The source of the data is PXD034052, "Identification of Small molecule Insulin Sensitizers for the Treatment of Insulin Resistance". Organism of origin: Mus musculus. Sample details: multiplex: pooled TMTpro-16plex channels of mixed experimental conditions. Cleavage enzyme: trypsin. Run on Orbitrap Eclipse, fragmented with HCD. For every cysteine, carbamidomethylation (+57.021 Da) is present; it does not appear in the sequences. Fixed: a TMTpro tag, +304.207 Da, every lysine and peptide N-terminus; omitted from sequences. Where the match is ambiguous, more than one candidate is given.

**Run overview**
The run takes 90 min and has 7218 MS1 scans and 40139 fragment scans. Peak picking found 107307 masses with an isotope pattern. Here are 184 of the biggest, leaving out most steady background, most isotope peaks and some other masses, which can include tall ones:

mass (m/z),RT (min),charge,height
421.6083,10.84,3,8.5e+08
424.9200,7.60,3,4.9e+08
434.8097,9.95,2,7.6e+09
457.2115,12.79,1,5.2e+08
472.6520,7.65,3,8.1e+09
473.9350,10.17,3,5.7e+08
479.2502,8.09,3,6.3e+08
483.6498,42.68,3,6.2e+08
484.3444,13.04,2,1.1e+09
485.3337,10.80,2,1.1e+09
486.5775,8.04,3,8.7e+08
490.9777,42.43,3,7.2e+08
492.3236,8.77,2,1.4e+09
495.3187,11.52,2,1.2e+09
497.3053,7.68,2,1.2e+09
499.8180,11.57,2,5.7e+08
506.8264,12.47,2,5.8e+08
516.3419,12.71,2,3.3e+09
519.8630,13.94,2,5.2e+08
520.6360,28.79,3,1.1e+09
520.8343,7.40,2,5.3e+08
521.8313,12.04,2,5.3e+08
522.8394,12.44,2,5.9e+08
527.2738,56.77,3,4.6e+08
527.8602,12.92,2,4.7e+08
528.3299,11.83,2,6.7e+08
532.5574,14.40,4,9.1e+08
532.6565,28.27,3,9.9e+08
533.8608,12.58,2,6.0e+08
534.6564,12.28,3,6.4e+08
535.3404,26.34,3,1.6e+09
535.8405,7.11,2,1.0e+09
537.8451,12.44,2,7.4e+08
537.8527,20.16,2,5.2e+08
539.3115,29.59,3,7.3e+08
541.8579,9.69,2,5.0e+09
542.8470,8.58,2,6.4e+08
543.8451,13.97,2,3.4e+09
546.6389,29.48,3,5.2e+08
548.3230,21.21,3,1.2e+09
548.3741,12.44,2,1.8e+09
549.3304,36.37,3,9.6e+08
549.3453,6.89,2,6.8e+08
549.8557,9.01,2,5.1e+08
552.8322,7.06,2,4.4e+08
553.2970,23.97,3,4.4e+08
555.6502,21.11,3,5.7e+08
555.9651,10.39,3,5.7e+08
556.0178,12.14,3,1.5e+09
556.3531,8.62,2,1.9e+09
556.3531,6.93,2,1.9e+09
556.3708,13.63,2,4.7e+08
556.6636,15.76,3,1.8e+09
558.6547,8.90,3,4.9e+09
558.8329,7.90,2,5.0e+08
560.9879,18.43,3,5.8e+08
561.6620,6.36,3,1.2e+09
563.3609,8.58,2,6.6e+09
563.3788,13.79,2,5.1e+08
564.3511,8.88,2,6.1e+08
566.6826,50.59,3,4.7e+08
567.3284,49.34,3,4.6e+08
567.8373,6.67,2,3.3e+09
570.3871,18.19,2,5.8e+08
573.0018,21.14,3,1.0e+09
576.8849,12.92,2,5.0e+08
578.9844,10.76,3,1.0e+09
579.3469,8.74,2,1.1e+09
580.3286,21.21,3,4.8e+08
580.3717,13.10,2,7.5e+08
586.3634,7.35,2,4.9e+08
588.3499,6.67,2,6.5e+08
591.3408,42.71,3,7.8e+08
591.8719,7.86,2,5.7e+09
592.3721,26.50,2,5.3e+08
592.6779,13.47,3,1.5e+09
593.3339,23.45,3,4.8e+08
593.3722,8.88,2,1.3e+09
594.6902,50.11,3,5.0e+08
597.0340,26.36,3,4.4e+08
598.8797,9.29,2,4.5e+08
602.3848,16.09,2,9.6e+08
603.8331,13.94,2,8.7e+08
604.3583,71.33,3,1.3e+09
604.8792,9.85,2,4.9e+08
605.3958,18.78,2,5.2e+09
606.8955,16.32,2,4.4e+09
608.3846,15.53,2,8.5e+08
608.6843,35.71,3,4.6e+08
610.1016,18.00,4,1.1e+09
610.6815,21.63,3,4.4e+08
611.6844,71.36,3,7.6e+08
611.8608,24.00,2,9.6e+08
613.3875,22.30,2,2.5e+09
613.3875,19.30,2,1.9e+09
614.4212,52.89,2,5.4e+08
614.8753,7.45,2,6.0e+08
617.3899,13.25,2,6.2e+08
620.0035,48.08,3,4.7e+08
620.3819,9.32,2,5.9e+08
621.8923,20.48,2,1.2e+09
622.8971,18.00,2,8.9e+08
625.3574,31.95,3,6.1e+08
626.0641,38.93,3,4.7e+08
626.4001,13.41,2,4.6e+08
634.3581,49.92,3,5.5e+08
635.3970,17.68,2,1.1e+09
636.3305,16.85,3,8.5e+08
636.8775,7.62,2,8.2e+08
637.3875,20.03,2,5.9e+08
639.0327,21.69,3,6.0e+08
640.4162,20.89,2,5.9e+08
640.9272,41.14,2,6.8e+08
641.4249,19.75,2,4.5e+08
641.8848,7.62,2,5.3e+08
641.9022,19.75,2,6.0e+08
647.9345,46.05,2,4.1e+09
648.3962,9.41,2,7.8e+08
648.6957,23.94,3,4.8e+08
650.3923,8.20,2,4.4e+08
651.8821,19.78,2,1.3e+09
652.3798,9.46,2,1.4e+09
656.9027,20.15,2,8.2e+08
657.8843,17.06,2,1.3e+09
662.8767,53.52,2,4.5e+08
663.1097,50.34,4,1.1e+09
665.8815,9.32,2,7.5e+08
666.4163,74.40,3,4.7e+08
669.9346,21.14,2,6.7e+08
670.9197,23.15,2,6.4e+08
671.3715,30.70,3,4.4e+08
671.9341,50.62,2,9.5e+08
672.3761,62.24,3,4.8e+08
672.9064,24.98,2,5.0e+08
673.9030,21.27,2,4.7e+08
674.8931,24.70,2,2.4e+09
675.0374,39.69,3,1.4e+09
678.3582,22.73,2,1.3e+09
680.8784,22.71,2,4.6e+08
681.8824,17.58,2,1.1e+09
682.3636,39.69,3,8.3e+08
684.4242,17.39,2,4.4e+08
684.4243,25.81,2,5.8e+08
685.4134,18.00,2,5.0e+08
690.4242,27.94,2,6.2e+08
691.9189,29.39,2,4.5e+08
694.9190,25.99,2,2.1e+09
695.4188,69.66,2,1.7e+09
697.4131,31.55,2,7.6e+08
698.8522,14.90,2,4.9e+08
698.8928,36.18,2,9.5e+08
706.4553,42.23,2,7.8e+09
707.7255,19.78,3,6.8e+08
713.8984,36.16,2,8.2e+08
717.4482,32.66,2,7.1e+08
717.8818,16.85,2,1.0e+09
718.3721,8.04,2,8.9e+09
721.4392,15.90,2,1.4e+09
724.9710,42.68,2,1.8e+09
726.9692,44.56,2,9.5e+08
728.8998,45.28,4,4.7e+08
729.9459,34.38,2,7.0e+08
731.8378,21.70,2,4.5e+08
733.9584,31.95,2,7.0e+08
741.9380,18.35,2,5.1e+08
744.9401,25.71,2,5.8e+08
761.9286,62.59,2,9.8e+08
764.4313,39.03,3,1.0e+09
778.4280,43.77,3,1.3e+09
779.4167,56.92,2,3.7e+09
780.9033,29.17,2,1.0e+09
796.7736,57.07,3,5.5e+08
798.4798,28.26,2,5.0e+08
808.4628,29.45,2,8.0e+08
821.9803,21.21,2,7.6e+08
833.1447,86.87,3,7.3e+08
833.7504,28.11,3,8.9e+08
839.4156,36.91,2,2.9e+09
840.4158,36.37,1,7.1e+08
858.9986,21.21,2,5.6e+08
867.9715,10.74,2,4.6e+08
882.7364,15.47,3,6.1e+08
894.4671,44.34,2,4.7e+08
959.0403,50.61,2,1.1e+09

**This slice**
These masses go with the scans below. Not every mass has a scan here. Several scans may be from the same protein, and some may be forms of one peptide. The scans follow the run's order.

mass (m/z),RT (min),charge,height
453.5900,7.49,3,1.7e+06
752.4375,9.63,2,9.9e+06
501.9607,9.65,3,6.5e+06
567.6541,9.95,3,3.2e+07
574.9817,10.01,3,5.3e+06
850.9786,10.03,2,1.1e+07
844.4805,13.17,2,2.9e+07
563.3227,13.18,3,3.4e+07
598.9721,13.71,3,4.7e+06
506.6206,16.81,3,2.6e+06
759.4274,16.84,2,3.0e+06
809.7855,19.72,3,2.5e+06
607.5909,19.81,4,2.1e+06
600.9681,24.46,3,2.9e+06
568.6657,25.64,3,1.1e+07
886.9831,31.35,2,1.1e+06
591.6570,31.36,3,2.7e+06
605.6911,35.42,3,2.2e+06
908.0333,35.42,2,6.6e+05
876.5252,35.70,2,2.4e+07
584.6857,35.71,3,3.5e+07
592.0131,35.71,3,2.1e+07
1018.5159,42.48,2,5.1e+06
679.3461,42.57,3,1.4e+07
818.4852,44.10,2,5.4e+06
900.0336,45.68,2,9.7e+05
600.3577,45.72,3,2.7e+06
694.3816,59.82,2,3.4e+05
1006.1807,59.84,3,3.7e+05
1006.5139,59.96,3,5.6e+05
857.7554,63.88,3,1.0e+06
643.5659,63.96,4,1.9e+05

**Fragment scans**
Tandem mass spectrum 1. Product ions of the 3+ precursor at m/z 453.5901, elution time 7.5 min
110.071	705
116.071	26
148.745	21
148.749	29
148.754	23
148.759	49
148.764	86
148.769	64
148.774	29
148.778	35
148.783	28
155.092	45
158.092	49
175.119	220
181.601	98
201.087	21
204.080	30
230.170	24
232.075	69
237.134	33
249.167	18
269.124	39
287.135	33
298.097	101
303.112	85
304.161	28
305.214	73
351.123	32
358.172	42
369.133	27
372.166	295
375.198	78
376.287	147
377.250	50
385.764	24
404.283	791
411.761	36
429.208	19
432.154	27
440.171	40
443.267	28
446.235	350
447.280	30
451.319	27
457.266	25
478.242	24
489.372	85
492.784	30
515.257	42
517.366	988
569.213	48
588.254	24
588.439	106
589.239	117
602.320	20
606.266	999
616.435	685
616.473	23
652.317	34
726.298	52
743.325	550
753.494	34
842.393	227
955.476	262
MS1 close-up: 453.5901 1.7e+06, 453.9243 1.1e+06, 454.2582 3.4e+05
Call: VIVHCAAER
Chance of being right: 99%
From: Methionine adenosyltransferase 2 subunit beta (Mat2b, Q99LB6)
Annotation: 110.071 = immonium H | 158.092 = y1-NH3 | 175.119 = y1 | 201.087 = internal AE | 204.080 = internal CA-CO | 232.075 = internal CA | 237.134 = internal VH | 287.135 = y2-NH3 | 298.097 = internal HC | 303.112 = internal CAA | 304.161 = y2 | 305.214 = cleaved tag | 358.172 = y3-NH3 | 369.133 = internal HCA | 372.166 = y6²⁺ | 375.198 = y3 | 376.287 = a1 | 377.250 = b4²⁺ | 404.283 = b1 | 429.208 = y4-NH3 | 432.154 = internal CAAE | 440.171 = internal HCAA | 446.235 = y4 | 457.266 = b5²⁺ | 478.242 = y8²⁺ | 489.372 = a2 | 492.784 = b6²⁺ | 517.366 = b2 | 588.254 = y5-H2O | 588.439 = a3 | 589.239 = y5-NH3 | 606.266 = y5 | 616.435 = b3 | 726.298 = y6-NH3 | 743.325 = y6 | 753.494 = b4 | 842.393 = y7 | 955.476 = y8

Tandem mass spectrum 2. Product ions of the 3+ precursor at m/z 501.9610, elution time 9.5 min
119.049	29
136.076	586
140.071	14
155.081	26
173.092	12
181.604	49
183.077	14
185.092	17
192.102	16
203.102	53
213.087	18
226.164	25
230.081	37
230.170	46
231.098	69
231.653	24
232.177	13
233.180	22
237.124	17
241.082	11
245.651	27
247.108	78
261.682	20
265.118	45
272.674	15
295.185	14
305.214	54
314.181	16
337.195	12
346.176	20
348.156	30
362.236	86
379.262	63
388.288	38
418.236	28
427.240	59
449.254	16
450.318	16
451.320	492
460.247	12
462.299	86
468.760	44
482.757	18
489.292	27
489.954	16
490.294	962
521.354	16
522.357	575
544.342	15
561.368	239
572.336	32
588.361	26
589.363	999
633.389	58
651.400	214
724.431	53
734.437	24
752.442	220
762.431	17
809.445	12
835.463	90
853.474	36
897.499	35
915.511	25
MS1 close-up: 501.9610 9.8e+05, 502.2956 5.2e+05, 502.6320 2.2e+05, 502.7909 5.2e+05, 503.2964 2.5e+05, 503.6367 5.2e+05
Call: GQVYTEAK
Chance of being right: 99%
From: Dolichyl-diphosphooligosaccharide--protein glycosyltransferase subunit STT3A (Stt3a, P46978)
Annotation: 136.076 = immonium Y | 203.102 = internal TE-CO | 213.087 = internal TE-H2O | 226.164 = y1²⁺ | 231.098 = internal TE | 237.124 = internal YT-CO | 247.108 = internal YT-H2O | 261.682 = y2²⁺ | 265.118 = internal YT | 305.214 = cleaved tag | 362.236 = b1 | 449.254 = y5-H2O²⁺ | 451.320 = y1 | 462.299 = a2 | 490.294 = b2 | 522.357 = y2 | 561.368 = a3 | 572.336 = b3-NH3 | 589.363 = b3 | 633.389 = y3-H2O | 651.400 = y3 | 734.437 = y4-H2O | 752.442 = y4 | 835.463 = b5-H2O | 853.474 = b5 | 897.499 = y5-H2O | 915.511 = y5

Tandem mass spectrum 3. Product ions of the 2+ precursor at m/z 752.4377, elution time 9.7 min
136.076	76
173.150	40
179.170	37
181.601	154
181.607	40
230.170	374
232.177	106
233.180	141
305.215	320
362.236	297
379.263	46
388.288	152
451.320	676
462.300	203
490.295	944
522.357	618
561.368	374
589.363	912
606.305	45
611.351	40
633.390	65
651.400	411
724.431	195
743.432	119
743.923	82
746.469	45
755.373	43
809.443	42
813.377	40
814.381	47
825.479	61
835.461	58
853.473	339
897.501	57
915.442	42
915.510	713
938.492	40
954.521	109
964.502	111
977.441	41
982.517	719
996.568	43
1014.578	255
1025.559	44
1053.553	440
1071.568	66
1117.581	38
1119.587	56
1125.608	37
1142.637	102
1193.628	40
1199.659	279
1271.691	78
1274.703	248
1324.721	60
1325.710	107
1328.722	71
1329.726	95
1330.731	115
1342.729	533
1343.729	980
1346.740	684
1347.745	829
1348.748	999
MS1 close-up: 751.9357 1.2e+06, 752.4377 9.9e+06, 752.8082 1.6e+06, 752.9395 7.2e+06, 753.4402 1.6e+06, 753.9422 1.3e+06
The same neutral mass as scan 2, at another charge and at about the same time. Shared peaks include that scan's b1, b2, b3, b5, y1, y2, y3 and y5.
Call: GQVYTEAK
Chance of being right: 99%
From: Dolichyl-diphosphooligosaccharide--protein glycosyltransferase subunit STT3A (Stt3a, P46978)
Annotation: 136.076 = immonium Y | 305.215 = cleaved tag | 362.236 = b1 | 451.320 = y1 | 462.300 = a2 | 490.295 = b2 | 522.357 = y2 | 561.368 = a3 | 589.363 = b3 | 633.390 = y3-H2O | 651.400 = y3 | 743.432 = prec-H2O²⁺ | 743.923 = prec-NH3²⁺ | 825.479 = a5 | 835.461 = b5-H2O | 853.473 = b5 | 897.501 = y5-H2O | 915.510 = y5 | 954.521 = a6 | 964.502 = b6-H2O | 982.517 = b6 | 996.568 = y6-H2O | 1014.578 = y6 | 1025.559 = a7 | 1053.553 = b7 | 1125.608 = y7-NH3 | 1142.637 = y7

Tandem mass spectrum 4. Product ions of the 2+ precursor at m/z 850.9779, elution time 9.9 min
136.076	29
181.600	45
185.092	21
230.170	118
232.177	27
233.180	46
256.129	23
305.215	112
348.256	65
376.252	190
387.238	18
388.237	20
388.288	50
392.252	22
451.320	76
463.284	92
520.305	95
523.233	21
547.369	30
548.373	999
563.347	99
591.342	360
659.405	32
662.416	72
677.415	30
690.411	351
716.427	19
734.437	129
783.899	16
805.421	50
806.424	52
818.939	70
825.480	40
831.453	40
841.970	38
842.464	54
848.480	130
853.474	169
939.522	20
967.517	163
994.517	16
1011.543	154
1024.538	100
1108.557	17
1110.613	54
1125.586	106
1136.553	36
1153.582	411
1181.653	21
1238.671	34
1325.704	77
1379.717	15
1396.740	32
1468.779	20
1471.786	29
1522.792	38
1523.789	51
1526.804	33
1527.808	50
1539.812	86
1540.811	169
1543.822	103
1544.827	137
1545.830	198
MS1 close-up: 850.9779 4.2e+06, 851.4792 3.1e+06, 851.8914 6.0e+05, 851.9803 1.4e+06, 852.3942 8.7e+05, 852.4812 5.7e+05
Call: ASGAVYNGEPK
Chance of being right: 99%
From: Sphingosine-1-phosphate lyase 1 (Sgpl1, Q8R0X7)
Annotation: 136.076 = immonium Y | 305.215 = cleaved tag | 348.256 = a1 | 376.252 = b1 | 451.320 = y1 | 463.284 = b2 | 520.305 = b3 | 548.373 = y2 | 563.347 = a4 | 591.342 = b4 | 659.405 = y3-H2O | 662.416 = a5 | 677.415 = y3 | 690.411 = b5 | 716.427 = y4-H2O | 734.437 = y4 | 825.480 = a6 | 831.453 = y5-NH3 | 841.970 = prec-H2O²⁺ | 842.464 = prec-NH3²⁺ | 848.480 = y5 | 853.474 = b6 | 939.522 = a7 | 967.517 = b7 | 994.517 = y6-NH3 | 1011.543 = y6 | 1024.538 = b8 | 1110.613 = y7 | 1125.586 = a9 | 1136.553 = b9-NH3 | 1153.582 = b9 | 1181.653 = y8 | 1238.671 = y9 | 1325.704 = y10

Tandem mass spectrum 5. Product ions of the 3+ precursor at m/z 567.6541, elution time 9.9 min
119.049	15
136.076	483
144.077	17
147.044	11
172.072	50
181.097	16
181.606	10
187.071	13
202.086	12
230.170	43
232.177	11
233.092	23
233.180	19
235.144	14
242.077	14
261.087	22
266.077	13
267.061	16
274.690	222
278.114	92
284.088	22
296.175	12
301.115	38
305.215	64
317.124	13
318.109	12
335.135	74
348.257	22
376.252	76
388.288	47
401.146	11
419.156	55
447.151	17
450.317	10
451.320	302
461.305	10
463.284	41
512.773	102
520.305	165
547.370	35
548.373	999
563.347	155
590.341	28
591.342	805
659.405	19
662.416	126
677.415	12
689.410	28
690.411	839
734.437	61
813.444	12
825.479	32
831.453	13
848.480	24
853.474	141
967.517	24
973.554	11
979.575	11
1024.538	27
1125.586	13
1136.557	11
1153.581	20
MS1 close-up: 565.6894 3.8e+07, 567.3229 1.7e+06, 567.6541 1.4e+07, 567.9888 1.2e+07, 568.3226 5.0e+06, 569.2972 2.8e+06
The same neutral mass as scan 4, in a different charge state and at about the same time. Shared peaks include scan 4's b7, b8, b9, y1, y2, y3, y4 and y5.
Call: ASGAVYNGEPK
Chance of being right: 99%
From: Sphingosine-1-phosphate lyase 1 (Sgpl1, Q8R0X7)
Annotation: 136.076 = immonium Y | 144.077 = internal NG-CO | 172.072 = internal NG | 187.071 = internal GE | 274.690 = y2²⁺ | 278.114 = internal YN | 301.115 = internal NGE | 305.215 = cleaved tag | 335.135 = internal YNG | 348.257 = a1 | 376.252 = b1 | 451.320 = y1 | 463.284 = b2 | 520.305 = b3 | 548.373 = y2 | 563.347 = a4 | 591.342 = b4 | 659.405 = y3-H2O | 662.416 = a5 | 677.415 = y3 | 690.411 = b5 | 734.437 = y4 | 825.479 = a6 | 831.453 = y5-NH3 | 848.480 = y5 | 853.474 = b6 | 967.517 = b7 | 1024.538 = b8 | 1125.586 = a9 | 1136.557 = b9-NH3 | 1153.581 = b9

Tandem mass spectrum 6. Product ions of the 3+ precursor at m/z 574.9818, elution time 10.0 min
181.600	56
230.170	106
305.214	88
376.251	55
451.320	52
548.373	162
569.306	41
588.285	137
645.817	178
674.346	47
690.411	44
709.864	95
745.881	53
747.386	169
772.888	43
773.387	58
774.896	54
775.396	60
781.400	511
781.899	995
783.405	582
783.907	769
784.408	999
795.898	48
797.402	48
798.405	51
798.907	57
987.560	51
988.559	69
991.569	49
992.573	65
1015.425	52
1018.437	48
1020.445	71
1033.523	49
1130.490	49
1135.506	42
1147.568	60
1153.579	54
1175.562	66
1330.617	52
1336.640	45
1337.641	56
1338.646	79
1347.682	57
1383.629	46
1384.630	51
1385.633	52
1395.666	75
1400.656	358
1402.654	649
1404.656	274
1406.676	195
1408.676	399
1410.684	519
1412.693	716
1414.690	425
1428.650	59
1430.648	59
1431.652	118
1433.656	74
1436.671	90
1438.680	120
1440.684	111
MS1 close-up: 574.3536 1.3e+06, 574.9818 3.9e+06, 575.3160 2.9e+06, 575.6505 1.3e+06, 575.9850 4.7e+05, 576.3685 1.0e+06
Call: none found

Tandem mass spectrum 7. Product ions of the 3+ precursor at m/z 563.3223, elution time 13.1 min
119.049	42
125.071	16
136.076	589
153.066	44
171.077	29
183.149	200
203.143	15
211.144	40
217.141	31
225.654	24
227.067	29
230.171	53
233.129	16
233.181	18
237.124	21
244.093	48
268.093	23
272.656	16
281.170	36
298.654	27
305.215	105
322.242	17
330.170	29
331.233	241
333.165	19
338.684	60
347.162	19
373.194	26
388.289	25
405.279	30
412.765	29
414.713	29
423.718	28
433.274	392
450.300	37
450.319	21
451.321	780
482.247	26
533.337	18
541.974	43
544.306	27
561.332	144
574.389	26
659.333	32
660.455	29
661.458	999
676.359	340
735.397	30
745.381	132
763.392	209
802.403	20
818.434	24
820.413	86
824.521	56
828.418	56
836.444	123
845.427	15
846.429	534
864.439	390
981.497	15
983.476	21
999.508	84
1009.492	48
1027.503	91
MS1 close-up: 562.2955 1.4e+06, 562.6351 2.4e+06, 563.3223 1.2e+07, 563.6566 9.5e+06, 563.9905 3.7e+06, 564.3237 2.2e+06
Call: QQDSTYPIK
Chance of being right: 99%
From: Dolichyl-diphosphooligosaccharide--protein glycosyltransferase subunit STT3A (Stt3a, P46978)
Annotation: 136.076 = immonium Y | 183.149 = internal PI-CO | 211.144 = internal PI | 244.093 = internal QD | 305.215 = cleaved tag | 331.233 = y3²⁺ | 405.279 = a1 | 412.765 = y4²⁺ | 433.274 = b1 | 451.321 = y1 | 533.337 = a2 | 544.306 = b2-NH3 | 561.332 = b2 | 659.333 = b3-NH3 | 661.458 = y3 | 676.359 = b3 | 735.397 = a4 | 745.381 = b4-H2O | 763.392 = b4 | 824.521 = y4 | 836.444 = a5 | 846.429 = b5-H2O | 864.439 = b5 | 999.508 = a6 | 1009.492 = b6-H2O | 1027.503 = b6

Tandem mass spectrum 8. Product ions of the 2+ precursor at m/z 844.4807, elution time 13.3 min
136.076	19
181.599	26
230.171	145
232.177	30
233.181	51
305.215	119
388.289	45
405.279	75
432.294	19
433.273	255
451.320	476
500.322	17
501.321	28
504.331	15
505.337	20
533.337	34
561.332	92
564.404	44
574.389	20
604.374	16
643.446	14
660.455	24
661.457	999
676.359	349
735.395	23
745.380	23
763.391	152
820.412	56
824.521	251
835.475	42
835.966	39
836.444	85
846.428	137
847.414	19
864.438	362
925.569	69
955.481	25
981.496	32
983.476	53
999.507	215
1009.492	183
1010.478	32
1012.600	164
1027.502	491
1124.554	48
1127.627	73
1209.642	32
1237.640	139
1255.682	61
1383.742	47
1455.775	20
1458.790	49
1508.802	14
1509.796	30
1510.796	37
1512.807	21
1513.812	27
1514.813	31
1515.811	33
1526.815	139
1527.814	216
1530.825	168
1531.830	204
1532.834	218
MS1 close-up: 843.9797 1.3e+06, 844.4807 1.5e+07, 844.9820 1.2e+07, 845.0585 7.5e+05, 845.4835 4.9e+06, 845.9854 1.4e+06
The same neutral mass as scan 7, at another charge and at about the same time. The peaks in common include scan 7's b2, b3, b4, b5, b6, y1, y3 and y4.
Call: QQDSTYPIK
Chance of being right: 99%
From: Dolichyl-diphosphooligosaccharide--protein glycosyltransferase subunit STT3A (Stt3a, P46978)
Annotation: 136.076 = immonium Y | 305.215 = cleaved tag | 405.279 = a1 | 433.273 = b1 | 451.320 = y1 | 533.337 = a2 | 561.332 = b2 | 564.404 = y2 | 643.446 = y3-H2O | 661.457 = y3 | 676.359 = b3 | 735.395 = a4 | 745.380 = b4-H2O | 763.391 = b4 | 824.521 = y4 | 835.475 = prec-H2O²⁺ | 835.966 = prec-NH3²⁺ | 836.444 = a5 | 846.428 = b5-H2O | 847.414 = b5-NH3 | 864.438 = b5 | 925.569 = y5 | 999.507 = a6 | 1009.492 = b6-H2O | 1010.478 = b6-NH3 | 1012.600 = y6 | 1027.502 = b6 | 1124.554 = b7 | 1127.627 = y7 | 1209.642 = a8 | 1237.640 = b8 | 1255.682 = y8

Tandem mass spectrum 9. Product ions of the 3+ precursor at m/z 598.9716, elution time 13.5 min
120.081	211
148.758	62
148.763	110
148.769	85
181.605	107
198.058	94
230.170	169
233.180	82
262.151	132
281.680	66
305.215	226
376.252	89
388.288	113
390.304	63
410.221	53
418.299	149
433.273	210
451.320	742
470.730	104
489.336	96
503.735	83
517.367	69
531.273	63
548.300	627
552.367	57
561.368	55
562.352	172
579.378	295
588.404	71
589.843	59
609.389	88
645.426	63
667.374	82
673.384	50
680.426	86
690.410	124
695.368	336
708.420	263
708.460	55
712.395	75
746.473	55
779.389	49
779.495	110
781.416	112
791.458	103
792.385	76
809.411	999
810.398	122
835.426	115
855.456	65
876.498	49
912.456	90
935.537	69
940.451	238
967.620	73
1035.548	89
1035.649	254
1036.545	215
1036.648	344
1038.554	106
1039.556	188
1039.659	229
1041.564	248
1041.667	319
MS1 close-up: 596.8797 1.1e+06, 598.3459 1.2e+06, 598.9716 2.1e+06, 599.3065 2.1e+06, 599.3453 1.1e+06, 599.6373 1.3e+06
Call: QDFNMM[Oxidation]EQK
Chance of being right: 99%
From: Alpha-adducin (Add1, Q9QYC0)
Annotation: 120.081 = immonium F | 281.680 = y2-NH3²⁺ | 305.215 = cleaved tag | 433.273 = b1 | 451.320 = y1 | 531.273 = b2-NH3 | 548.300 = b2 | 561.368 = y2-H2O | 562.352 = y2-NH3 | 579.378 = y2 | 667.374 = a3 | 690.410 = y3-H2O | 695.368 = b3 | 708.420 = y3 | 781.416 = a4 | 791.458 = y4-CH4SO | 792.385 = b4-NH3 | 809.411 = b4 | 855.456 = y4 | 912.456 = a5 | 940.451 = b5 | 1036.545 = y6-CH4SO

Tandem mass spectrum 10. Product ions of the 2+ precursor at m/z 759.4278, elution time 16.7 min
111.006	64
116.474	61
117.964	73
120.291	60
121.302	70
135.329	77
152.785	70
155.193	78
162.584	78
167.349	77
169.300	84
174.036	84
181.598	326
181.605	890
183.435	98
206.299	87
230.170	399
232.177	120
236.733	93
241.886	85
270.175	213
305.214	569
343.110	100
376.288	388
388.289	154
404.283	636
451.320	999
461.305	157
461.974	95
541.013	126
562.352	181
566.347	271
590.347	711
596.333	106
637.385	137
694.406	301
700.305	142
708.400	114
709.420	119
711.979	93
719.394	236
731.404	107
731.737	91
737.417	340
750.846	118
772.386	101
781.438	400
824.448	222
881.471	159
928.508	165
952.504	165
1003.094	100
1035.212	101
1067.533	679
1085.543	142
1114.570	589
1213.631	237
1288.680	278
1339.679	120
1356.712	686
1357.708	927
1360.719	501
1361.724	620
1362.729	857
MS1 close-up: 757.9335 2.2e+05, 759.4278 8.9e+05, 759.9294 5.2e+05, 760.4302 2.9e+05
Call: VGEFSGAN[Deamidated]K
Chance of being right: 99%
From: Thioredoxin (Txn, P10639)
Annotation: 305.214 = cleaved tag | 376.288 = a1 | 404.283 = b1 | 451.320 = y1 | 461.305 = b2 | 562.352 = a3 | 566.347 = y2 | 590.347 = b3 | 637.385 = y3 | 694.406 = y4 | 709.420 = a4 | 737.417 = b4 | 781.438 = y5 | 824.448 = b5 | 881.471 = b6 | 928.508 = y6 | 952.504 = b7 | 1067.533 = b8 | 1114.570 = y8

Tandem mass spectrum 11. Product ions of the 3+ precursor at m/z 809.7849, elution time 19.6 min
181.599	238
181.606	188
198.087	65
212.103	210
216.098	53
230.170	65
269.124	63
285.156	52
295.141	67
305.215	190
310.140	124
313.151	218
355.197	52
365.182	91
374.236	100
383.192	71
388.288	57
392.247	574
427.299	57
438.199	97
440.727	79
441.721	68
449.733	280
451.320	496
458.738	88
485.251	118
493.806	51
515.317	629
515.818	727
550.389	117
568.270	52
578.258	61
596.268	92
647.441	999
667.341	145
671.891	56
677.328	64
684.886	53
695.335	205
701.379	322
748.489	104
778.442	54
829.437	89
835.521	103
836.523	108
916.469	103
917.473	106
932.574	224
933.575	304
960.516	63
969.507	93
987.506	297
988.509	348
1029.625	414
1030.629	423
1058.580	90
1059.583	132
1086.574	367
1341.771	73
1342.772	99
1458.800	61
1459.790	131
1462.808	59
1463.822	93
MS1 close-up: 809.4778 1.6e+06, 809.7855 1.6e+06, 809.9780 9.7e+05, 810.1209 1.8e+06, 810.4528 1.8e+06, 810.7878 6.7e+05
Call: SPPDQSAVPNTPPSTPVK
Chance of being right: 99%
From: Alpha-adducin (Add1, Q9QYC0)
Annotation: 198.087 = internal QS-H2O | 212.103 = internal PN | 216.098 = internal QS | 295.141 = internal PNT-H2O | 305.215 = cleaved tag | 310.140 = internal PPD | 313.151 = internal PNT | 355.197 = internal SAVP | 383.192 = internal TPPS | 392.247 = b1 | 438.199 = internal PPDQ | 451.320 = y1 | 515.317 = y7²⁺ | 515.818 = y7²⁺ iso1 | 550.389 = y2 | 596.268 = internal PPDQSA | 647.441 = y3 | 701.379 = b4 | 748.489 = y4 | 829.437 = b5 | 835.521 = y5 | 836.523 = y5 iso1 | 916.469 = b6 | 917.473 = b6 iso1 | 932.574 = y6 | 987.506 = b7 | 988.509 = b7 iso1 | 1029.625 = y7 | 1030.629 = y7 iso1 | 1058.580 = a8 | 1086.574 = b8 | 1341.771 = y10 | 1342.772 = y10 iso1

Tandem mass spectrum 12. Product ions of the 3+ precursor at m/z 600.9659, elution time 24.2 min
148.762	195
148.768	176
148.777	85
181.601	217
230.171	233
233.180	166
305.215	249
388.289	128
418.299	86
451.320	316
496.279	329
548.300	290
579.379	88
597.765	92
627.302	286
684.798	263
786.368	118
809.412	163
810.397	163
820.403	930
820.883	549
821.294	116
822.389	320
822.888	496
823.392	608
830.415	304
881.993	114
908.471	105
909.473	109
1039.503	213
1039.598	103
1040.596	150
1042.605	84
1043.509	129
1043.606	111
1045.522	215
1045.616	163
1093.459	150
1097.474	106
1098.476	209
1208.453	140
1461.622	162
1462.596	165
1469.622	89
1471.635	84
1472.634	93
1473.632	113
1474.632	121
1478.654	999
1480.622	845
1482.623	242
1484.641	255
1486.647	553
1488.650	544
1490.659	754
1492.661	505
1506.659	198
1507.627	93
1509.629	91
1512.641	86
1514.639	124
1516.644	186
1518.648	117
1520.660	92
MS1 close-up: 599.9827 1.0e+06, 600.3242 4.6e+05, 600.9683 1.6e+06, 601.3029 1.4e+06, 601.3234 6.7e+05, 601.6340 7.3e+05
Call: unassigned

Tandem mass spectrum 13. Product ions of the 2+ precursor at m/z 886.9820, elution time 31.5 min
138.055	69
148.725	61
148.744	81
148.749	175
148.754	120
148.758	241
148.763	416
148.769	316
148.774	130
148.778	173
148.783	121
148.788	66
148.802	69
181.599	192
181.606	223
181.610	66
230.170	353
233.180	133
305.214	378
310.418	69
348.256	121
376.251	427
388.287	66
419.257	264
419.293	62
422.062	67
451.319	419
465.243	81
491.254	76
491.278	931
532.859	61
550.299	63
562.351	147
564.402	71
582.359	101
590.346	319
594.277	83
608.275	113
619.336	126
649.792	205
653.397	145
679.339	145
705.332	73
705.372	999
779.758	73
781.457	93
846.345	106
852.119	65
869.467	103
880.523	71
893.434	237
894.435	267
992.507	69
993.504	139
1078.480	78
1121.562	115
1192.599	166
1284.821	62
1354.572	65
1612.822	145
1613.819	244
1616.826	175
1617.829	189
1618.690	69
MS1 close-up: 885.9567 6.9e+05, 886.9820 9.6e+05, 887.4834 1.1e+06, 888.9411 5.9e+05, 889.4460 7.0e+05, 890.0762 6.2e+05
Call: NMEVDVQAMK
Chance of being right: 90%
From: Sphingosine-1-phosphate lyase 1 (Sgpl1, Q8R0X7)
Annotation: 305.214 = cleaved tag | 419.257 = b1 | 451.319 = y1 | 550.299 = b2 | 582.359 = y2 | 653.397 = y3 | 679.339 = b3 | 781.457 = y4 | 880.523 = y5 | 893.434 = b5 | 894.435 = b5 iso1 | 992.507 = b6

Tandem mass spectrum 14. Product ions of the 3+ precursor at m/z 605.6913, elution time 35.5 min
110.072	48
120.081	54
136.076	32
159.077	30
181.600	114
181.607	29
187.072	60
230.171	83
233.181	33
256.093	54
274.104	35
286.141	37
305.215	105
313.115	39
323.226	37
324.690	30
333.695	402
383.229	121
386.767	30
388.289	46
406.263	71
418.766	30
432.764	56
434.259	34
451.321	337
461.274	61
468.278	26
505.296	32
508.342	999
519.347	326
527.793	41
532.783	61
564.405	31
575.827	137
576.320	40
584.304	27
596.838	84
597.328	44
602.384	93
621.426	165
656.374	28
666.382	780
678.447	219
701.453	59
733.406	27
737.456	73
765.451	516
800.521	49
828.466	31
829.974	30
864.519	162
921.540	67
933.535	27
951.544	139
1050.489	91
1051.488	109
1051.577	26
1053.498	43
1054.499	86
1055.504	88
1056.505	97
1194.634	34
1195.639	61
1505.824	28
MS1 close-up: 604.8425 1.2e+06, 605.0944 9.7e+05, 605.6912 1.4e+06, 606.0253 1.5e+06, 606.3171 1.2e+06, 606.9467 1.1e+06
Call: TLM[Oxidation]VVGESGLGK
Chance of being right: 99%
From: Septin-7 (Septin7, O55131) (or a close relative)
Annotation: 159.077 = internal GE-CO | 187.072 = internal GE | 256.093 = internal GES-H2O | 274.104 = internal GES | 286.141 = internal VGE | 305.215 = cleaved tag | 406.263 = b1 | 451.321 = y1 | 508.342 = y2 | 519.347 = b2 | 602.384 = b3-CH4SO | 621.426 = y3 | 666.382 = b3 | 678.447 = y4 | 701.453 = b4-CH4SO | 737.456 = a4 | 765.451 = b4 | 800.521 = b5-CH4SO | 864.519 = b5 | 921.540 = b6 | 933.535 = y7-H2O | 951.544 = y7 | 1194.634 = b9

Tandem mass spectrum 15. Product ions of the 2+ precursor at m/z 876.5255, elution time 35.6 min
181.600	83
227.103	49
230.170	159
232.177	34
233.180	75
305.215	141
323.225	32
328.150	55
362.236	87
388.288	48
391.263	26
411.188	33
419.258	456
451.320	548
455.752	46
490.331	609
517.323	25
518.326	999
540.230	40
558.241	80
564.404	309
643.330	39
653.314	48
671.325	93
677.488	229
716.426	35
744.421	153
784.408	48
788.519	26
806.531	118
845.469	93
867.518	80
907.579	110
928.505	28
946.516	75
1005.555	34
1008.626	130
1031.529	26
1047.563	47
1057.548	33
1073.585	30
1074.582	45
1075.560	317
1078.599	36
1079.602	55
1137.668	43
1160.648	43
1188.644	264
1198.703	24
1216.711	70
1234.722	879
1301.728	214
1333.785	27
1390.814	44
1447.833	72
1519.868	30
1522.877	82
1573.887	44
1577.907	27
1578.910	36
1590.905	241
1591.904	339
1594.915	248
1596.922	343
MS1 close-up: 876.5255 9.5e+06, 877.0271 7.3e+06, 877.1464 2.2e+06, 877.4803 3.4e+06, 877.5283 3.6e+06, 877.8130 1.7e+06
Call: GGVPETTELLK
Chance of being right: 99%
From: Aldehyde dehydrogenase, dimeric NADP-preferring (Aldh3a1, P47739)
Annotation: 227.103 = internal PE | 305.215 = cleaved tag | 328.150 = internal PET | 362.236 = b1 | 391.263 = a2 | 419.258 = b2 | 451.320 = y1 | 490.331 = a3 | 518.326 = b3 | 558.241 = internal PETTE | 564.404 = y2 | 671.325 = internal PETTEL | 677.488 = y3 | 716.426 = a5 | 744.421 = b5 | 788.519 = y4-H2O | 806.531 = y4 | 845.469 = b6 | 867.518 = prec-H2O²⁺ | 907.579 = y5 | 928.505 = b7-H2O | 946.516 = b7 | 1008.626 = y6 | 1047.563 = a8 | 1057.548 = b8-H2O | 1075.560 = b8 | 1137.668 = y7 | 1160.648 = a9 | 1188.644 = b9 | 1216.711 = y8-H2O | 1234.722 = y8 | 1301.728 = b10 | 1333.785 = y9 | 1390.814 = y10

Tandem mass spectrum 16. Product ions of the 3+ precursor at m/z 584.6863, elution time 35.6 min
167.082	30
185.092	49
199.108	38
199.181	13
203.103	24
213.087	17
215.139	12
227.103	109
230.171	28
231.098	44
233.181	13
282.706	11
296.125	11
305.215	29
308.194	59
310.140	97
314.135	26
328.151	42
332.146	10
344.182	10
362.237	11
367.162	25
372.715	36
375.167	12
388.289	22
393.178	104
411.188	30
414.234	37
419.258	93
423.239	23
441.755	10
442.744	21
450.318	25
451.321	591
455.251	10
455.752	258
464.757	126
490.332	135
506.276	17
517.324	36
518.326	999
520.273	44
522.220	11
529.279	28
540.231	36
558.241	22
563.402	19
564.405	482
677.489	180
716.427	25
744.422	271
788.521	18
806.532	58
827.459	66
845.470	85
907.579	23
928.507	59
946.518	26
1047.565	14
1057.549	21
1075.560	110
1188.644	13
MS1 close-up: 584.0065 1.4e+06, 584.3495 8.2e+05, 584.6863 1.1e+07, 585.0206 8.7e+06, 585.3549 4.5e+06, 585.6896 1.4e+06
The same neutral mass as scan 15, in a different charge state and at about the same time. Recurring here: scan 15's b7, b8, b9, y1, y2, y3, y4 and y5.
Call: GGVPETTELLK
Chance of being right: 99%
From: Aldehyde dehydrogenase, dimeric NADP-preferring (Aldh3a1, P47739)
Annotation: 185.092 = internal TT-H2O | 199.108 = internal PE-CO | 203.103 = internal TT | 213.087 = internal ET-H2O | 227.103 = internal PE | 231.098 = internal ET | 282.706 = y2²⁺ | 305.215 = cleaved tag | 310.140 = internal PET-H2O | 314.135 = internal ETT-H2O | 328.151 = internal PET | 332.146 = internal ETT | 344.182 = internal TEL | 362.237 = b1 | 419.258 = b2 | 451.321 = y1 | 490.332 = a3 | 518.326 = b3 | 558.241 = internal PETTE | 564.405 = y2 | 677.489 = y3 | 716.427 = a5 | 744.422 = b5 | 788.521 = y4-H2O | 806.532 = y4 | 827.459 = b6-H2O | 845.470 = b6 | 907.579 = y5 | 928.507 = b7-H2O | 946.518 = b7 | 1047.565 = a8 | 1057.549 = b8-H2O | 1075.560 = b8 | 1188.644 = b9

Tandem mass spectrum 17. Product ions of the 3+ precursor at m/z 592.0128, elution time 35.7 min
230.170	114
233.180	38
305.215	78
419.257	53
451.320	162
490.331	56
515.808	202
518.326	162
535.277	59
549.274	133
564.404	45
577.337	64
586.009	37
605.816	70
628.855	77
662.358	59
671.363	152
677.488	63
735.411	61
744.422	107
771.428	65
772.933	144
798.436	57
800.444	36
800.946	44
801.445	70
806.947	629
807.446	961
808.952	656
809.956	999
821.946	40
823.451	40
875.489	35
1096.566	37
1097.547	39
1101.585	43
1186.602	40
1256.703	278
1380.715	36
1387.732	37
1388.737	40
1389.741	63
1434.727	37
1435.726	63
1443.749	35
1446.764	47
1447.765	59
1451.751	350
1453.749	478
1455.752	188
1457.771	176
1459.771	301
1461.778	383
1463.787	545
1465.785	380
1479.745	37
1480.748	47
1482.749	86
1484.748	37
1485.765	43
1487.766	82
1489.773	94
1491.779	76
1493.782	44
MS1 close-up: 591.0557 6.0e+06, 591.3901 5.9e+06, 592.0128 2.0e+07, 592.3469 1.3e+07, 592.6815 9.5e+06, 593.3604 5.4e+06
Call: GGVPETTELLK plus a sodium ion in place of a proton (+21.982 Da), site not determined
Chance of being right: 40%
From: Aldehyde dehydrogenase, dimeric NADP-preferring (Aldh3a1, P47739), if the peptide is right
Annotation: 305.215 = cleaved tag | 419.257 = b2 | 451.320 = y1 | 490.331 = a3 | 515.808 = y6²⁺ | 518.326 = b3 | 564.404 = y2 | 586.009 = prec-H2O³⁺ | 628.855 = y8²⁺ | 677.488 = y3 | 744.422 = b5 | 1097.547 = b8 | 1256.703 = y8

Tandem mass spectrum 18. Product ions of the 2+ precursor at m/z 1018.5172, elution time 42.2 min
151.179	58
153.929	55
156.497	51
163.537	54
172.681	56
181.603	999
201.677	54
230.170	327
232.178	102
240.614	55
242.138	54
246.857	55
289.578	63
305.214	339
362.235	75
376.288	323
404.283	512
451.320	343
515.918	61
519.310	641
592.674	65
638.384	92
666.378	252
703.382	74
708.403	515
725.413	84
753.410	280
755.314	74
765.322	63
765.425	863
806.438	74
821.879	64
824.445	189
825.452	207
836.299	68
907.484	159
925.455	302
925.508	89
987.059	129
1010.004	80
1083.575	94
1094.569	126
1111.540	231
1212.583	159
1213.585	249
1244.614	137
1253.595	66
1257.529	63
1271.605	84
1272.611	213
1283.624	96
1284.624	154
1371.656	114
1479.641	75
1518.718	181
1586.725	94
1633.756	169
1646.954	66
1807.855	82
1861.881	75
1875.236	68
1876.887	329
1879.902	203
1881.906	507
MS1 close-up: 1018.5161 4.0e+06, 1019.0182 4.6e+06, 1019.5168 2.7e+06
Call: VDFSATWCGPCK
Chance of being right: 99%
From: Thioredoxin (Txn, P10639)
Annotation: 305.214 = cleaved tag | 376.288 = a1 | 404.283 = b1 | 451.320 = y1 | 519.310 = b2 | 638.384 = a3 | 666.378 = b3 | 708.403 = y3 | 725.413 = a4 | 753.410 = b4 | 765.425 = y4 | 806.438 = b5-H2O | 824.445 = b5 | 907.484 = b6-H2O | 925.455 = y5 | 1010.004 = prec-NH3²⁺ | 1111.540 = y6 | 1212.583 = y7 | 1253.595 = b8-H2O | 1271.605 = b8 | 1283.624 = y8

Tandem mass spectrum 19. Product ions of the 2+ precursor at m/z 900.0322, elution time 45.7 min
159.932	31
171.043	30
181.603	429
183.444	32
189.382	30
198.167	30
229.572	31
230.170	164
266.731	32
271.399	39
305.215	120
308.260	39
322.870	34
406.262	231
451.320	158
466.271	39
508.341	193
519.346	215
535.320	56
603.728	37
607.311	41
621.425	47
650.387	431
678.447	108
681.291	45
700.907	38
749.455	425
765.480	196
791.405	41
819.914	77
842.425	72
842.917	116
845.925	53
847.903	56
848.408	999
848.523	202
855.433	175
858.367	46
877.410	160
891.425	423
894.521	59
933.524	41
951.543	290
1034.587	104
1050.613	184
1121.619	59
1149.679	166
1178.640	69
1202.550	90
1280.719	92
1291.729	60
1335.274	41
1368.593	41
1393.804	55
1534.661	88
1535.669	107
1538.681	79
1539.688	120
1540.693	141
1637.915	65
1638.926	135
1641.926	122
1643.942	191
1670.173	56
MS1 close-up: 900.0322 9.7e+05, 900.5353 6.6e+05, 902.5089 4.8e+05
Compared with scan 14, the neutral mass is about 16.00 Da lighter. Shared peaks include that scan's b1, b2, y1, y2, y3, y4 and y7. Shifted by that mass: that scan's b3 to 650.387, b4 to 749.455, b5 to 848.523, b9 to 1178.640.
Call: TLMVVGESGLGK
Chance of being right: 99%
From: Septin-7 (Septin7, O55131) (or a close relative)
Annotation: 305.215 = cleaved tag | 406.262 = b1 | 451.320 = y1 | 508.341 = y2 | 519.346 = b2 | 621.425 = y3 | 650.387 = b3 | 678.447 = y4 | 749.455 = b4 | 765.480 = y5 | 848.523 = b5 | 894.521 = y6 | 933.524 = y7-H2O | 951.543 = y7 | 1034.587 = b7 | 1050.613 = y8 | 1121.619 = b8 | 1149.679 = y9 | 1178.640 = b9 | 1280.719 = y10 | 1291.729 = b10 | 1393.804 = y11

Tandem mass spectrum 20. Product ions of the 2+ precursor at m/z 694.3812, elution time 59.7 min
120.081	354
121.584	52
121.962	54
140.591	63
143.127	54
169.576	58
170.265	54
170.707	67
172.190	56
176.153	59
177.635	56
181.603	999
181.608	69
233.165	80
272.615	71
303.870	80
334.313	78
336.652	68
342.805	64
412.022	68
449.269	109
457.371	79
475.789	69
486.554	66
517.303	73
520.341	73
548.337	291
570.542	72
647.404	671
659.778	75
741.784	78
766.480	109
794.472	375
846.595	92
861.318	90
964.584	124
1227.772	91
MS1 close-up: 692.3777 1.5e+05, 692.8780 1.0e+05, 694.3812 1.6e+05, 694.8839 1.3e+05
Call: GSVVFLGFSGN
Chance of being right: 98%
From: Cell surface hyaluronidase (Cemip2, Q5FWI3)
Annotation: 120.081 = immonium F | 449.269 = b2 | 520.341 = a3 | 548.337 = b3 | 647.404 = b4 | 766.480 = a5 | 794.472 = b5 | 964.584 = b7

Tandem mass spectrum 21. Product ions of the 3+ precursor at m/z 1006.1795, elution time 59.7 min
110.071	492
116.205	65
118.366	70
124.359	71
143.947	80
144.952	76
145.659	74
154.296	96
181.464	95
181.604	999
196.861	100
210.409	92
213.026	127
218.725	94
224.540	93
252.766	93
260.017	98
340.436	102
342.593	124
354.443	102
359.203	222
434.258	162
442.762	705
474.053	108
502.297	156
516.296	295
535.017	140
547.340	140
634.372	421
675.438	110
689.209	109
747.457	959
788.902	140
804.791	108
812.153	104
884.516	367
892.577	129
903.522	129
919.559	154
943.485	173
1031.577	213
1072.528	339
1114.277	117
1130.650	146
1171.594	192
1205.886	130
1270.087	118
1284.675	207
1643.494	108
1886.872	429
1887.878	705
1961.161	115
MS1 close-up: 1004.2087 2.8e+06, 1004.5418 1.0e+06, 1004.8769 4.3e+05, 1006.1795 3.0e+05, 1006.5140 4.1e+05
Call: ELSIHFVPGCCQLVEEEVNIPSR
Chance of being right: 99%
From: Methionine adenosyltransferase 2 subunit beta (Mat2b, Q99LB6)
Annotation: 110.071 = immonium H | 359.203 = y3 | 434.258 = b1 | 442.762 = b5²⁺ | 516.296 = b6²⁺ | 547.340 = b2 | 634.372 = b3 | 747.457 = b4 | 884.516 = b5 | 943.485 = y8 | 1031.577 = b6 | 1072.528 = y9 | 1130.650 = b7 | 1171.594 = y10 | 1284.675 = y11 | 1886.872 = y16 | 1887.878 = y16 iso1

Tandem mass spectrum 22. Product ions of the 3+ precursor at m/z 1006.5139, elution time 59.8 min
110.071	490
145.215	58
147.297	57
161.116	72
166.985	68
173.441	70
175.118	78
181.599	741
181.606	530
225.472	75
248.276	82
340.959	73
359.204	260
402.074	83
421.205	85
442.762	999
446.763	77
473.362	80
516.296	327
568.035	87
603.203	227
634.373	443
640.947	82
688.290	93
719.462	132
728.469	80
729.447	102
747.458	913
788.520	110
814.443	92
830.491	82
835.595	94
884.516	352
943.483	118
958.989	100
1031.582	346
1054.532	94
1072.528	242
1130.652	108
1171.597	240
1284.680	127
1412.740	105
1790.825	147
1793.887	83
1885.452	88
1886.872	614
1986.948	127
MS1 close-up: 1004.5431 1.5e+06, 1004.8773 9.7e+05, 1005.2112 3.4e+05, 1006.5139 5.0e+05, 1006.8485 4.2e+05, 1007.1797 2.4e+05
Call: ELSIHFVPGCCQLVEEEVNIPSR picked at isotope +1
Chance of being right: 99%
From: Methionine adenosyltransferase 2 subunit beta (Mat2b, Q99LB6)
Annotation: 110.071 = immonium H | 175.118 = y1 | 359.204 = y3 | 442.762 = b5²⁺ | 516.296 = b6²⁺ | 603.203 = internal PGCCQ | 634.373 = b3 | 719.462 = a4 | 729.447 = b4-H2O | 747.458 = b4 | 814.443 = y7 | 884.516 = b5 | 943.483 = y8 | 1031.582 = b6 | 1072.528 = y9 | 1130.652 = b7 | 1171.597 = y10 | 1284.680 = y11 | 1412.740 = y12 | 1886.872 = y16

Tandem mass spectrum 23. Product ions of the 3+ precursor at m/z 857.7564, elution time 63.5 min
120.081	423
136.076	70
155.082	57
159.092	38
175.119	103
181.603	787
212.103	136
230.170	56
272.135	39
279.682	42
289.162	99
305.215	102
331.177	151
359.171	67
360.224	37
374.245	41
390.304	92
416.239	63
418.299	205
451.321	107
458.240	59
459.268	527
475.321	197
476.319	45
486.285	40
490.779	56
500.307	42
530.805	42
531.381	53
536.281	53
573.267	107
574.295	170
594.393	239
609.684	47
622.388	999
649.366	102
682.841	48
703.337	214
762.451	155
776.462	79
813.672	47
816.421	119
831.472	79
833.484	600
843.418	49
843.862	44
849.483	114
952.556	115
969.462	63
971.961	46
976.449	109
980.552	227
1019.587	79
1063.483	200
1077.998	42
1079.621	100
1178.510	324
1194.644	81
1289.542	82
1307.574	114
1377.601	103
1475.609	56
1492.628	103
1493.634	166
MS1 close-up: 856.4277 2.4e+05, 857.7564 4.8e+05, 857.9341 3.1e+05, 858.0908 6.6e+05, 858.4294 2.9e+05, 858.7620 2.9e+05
Call: LGFPGGFVDAQDSCLEDGLNR
Chance of being right: 99%
From: U8 snoRNA-decapping enzyme (Nudt16, Q6P3D0)
Annotation: 120.081 = immonium F | 155.082 = internal PG | 175.119 = y1 | 212.103 = internal PGG | 272.135 = y2-NH3 | 289.162 = y2 | 305.215 = cleaved tag | 359.171 = internal GFPG | 390.304 = a1 | 418.299 = b1 | 458.240 = internal PGGFV | 459.268 = y4 | 475.321 = b2 | 573.267 = internal PGGFVD | 574.295 = y5 | 594.393 = a3 | 622.388 = b3 | 703.337 = y6 | 776.462 = b5 | 816.421 = y7 | 833.484 = b6 | 952.556 = a7 | 976.449 = y8 | 980.552 = b7 | 1063.483 = y9 | 1079.621 = b8 | 1178.510 = y10 | 1194.644 = b9 | 1289.542 = y11-NH3 | 1377.601 = y12 | 1475.609 = y13-NH3 | 1492.628 = y13 | 1493.634 = y13 iso1

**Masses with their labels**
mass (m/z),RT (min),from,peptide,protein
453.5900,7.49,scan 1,VIVHCAAER,Mat2b
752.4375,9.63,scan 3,GQVYTEAK,Stt3a
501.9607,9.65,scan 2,GQVYTEAK,Stt3a
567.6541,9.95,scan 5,ASGAVYNGEPK,Sgpl1
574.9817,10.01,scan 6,unassigned,-
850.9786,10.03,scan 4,ASGAVYNGEPK,Sgpl1
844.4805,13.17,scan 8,QQDSTYPIK,Stt3a
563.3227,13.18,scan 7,QQDSTYPIK,Stt3a
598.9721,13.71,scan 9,QDFNMM[Oxidation]EQK,Add1
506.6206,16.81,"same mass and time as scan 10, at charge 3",VGEFSGAN[Deamidated]K,Txn
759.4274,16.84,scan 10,VGEFSGAN[Deamidated]K,Txn
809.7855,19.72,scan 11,SPPDQSAVPNTPPSTPVK,Add1
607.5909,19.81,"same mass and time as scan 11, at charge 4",SPPDQSAVPNTPPSTPVK,Add1
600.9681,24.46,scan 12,unassigned,-
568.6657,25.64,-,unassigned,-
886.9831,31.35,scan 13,NMEVDVQAMK,Sgpl1
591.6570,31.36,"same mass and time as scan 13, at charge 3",NMEVDVQAMK,Sgpl1
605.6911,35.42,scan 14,TLM[Oxidation]VVGESGLGK,Septin7 (or a close relative)
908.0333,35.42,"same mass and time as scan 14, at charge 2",TLM[Oxidation]VVGESGLGK,Septin7 (or a close relative)
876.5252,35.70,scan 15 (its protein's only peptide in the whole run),GGVPETTELLK,Aldh3a1 (rests on one peptide)
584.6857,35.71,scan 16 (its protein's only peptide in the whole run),GGVPETTELLK,Aldh3a1 (rests on one peptide)
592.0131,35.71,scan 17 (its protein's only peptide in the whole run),GGVPETTELLK + a sodium ion in place of a proton (+21.982 Da) (site open) (only a guess),"Aldh3a1, if the peptide is right (rests on one peptide)"
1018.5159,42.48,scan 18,VDFSATWCGPCK,Txn
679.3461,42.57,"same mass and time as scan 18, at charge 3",VDFSATWCGPCK,Txn
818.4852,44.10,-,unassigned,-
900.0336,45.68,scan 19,TLMVVGESGLGK,Septin7 (or a close relative)
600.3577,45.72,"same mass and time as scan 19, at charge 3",TLMVVGESGLGK,Septin7 (or a close relative)
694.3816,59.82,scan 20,GSVVFLGFSGN,Cemip2
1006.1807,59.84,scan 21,ELSIHFVPGCCQLVEEEVNIPSR,Mat2b
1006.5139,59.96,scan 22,ELSIHFVPGCCQLVEEEVNIPSR picked at isotope +1,Mat2b
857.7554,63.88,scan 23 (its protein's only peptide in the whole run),LGFPGGFVDAQDSCLEDGLNR,Nudt16 (rests on one peptide)
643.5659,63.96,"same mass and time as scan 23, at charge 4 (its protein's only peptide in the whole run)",LGFPGGFVDAQDSCLEDGLNR,Nudt16 (rests on one peptide)

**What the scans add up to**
- Scans 1, 21 and 22: 2 peptides of Methionine adenosyltransferase 2 subunit beta (Mat2b, Q99LB6). These scans cover residues 7-29 and 89-97 of its 334 residues.
- Scans 2, 3, 7 and 8: 2 peptides of Dolichyl-diphosphooligosaccharide--protein glycosyltransferase subunit STT3A (Stt3a, P46978). These scans cover residues 445-453 and 648-655 of its 705 residues.
- Scans 4, 5 and 13: 2 peptides of Sphingosine-1-phosphate lyase 1 (Sgpl1, Q8R0X7). These scans cover residues 145-155 and 264-273 of its 568 residues.
- Scans 9 and 11: 2 peptides of Alpha-adducin (Add1, Q9QYC0). These scans cover residues 47-55 and 600-617 of its 735 residues.
- Scans 10 and 18: 2 peptides of Thioredoxin (Txn, P10639). These scans cover residues 25-36 and 86-94 of its 105 residues.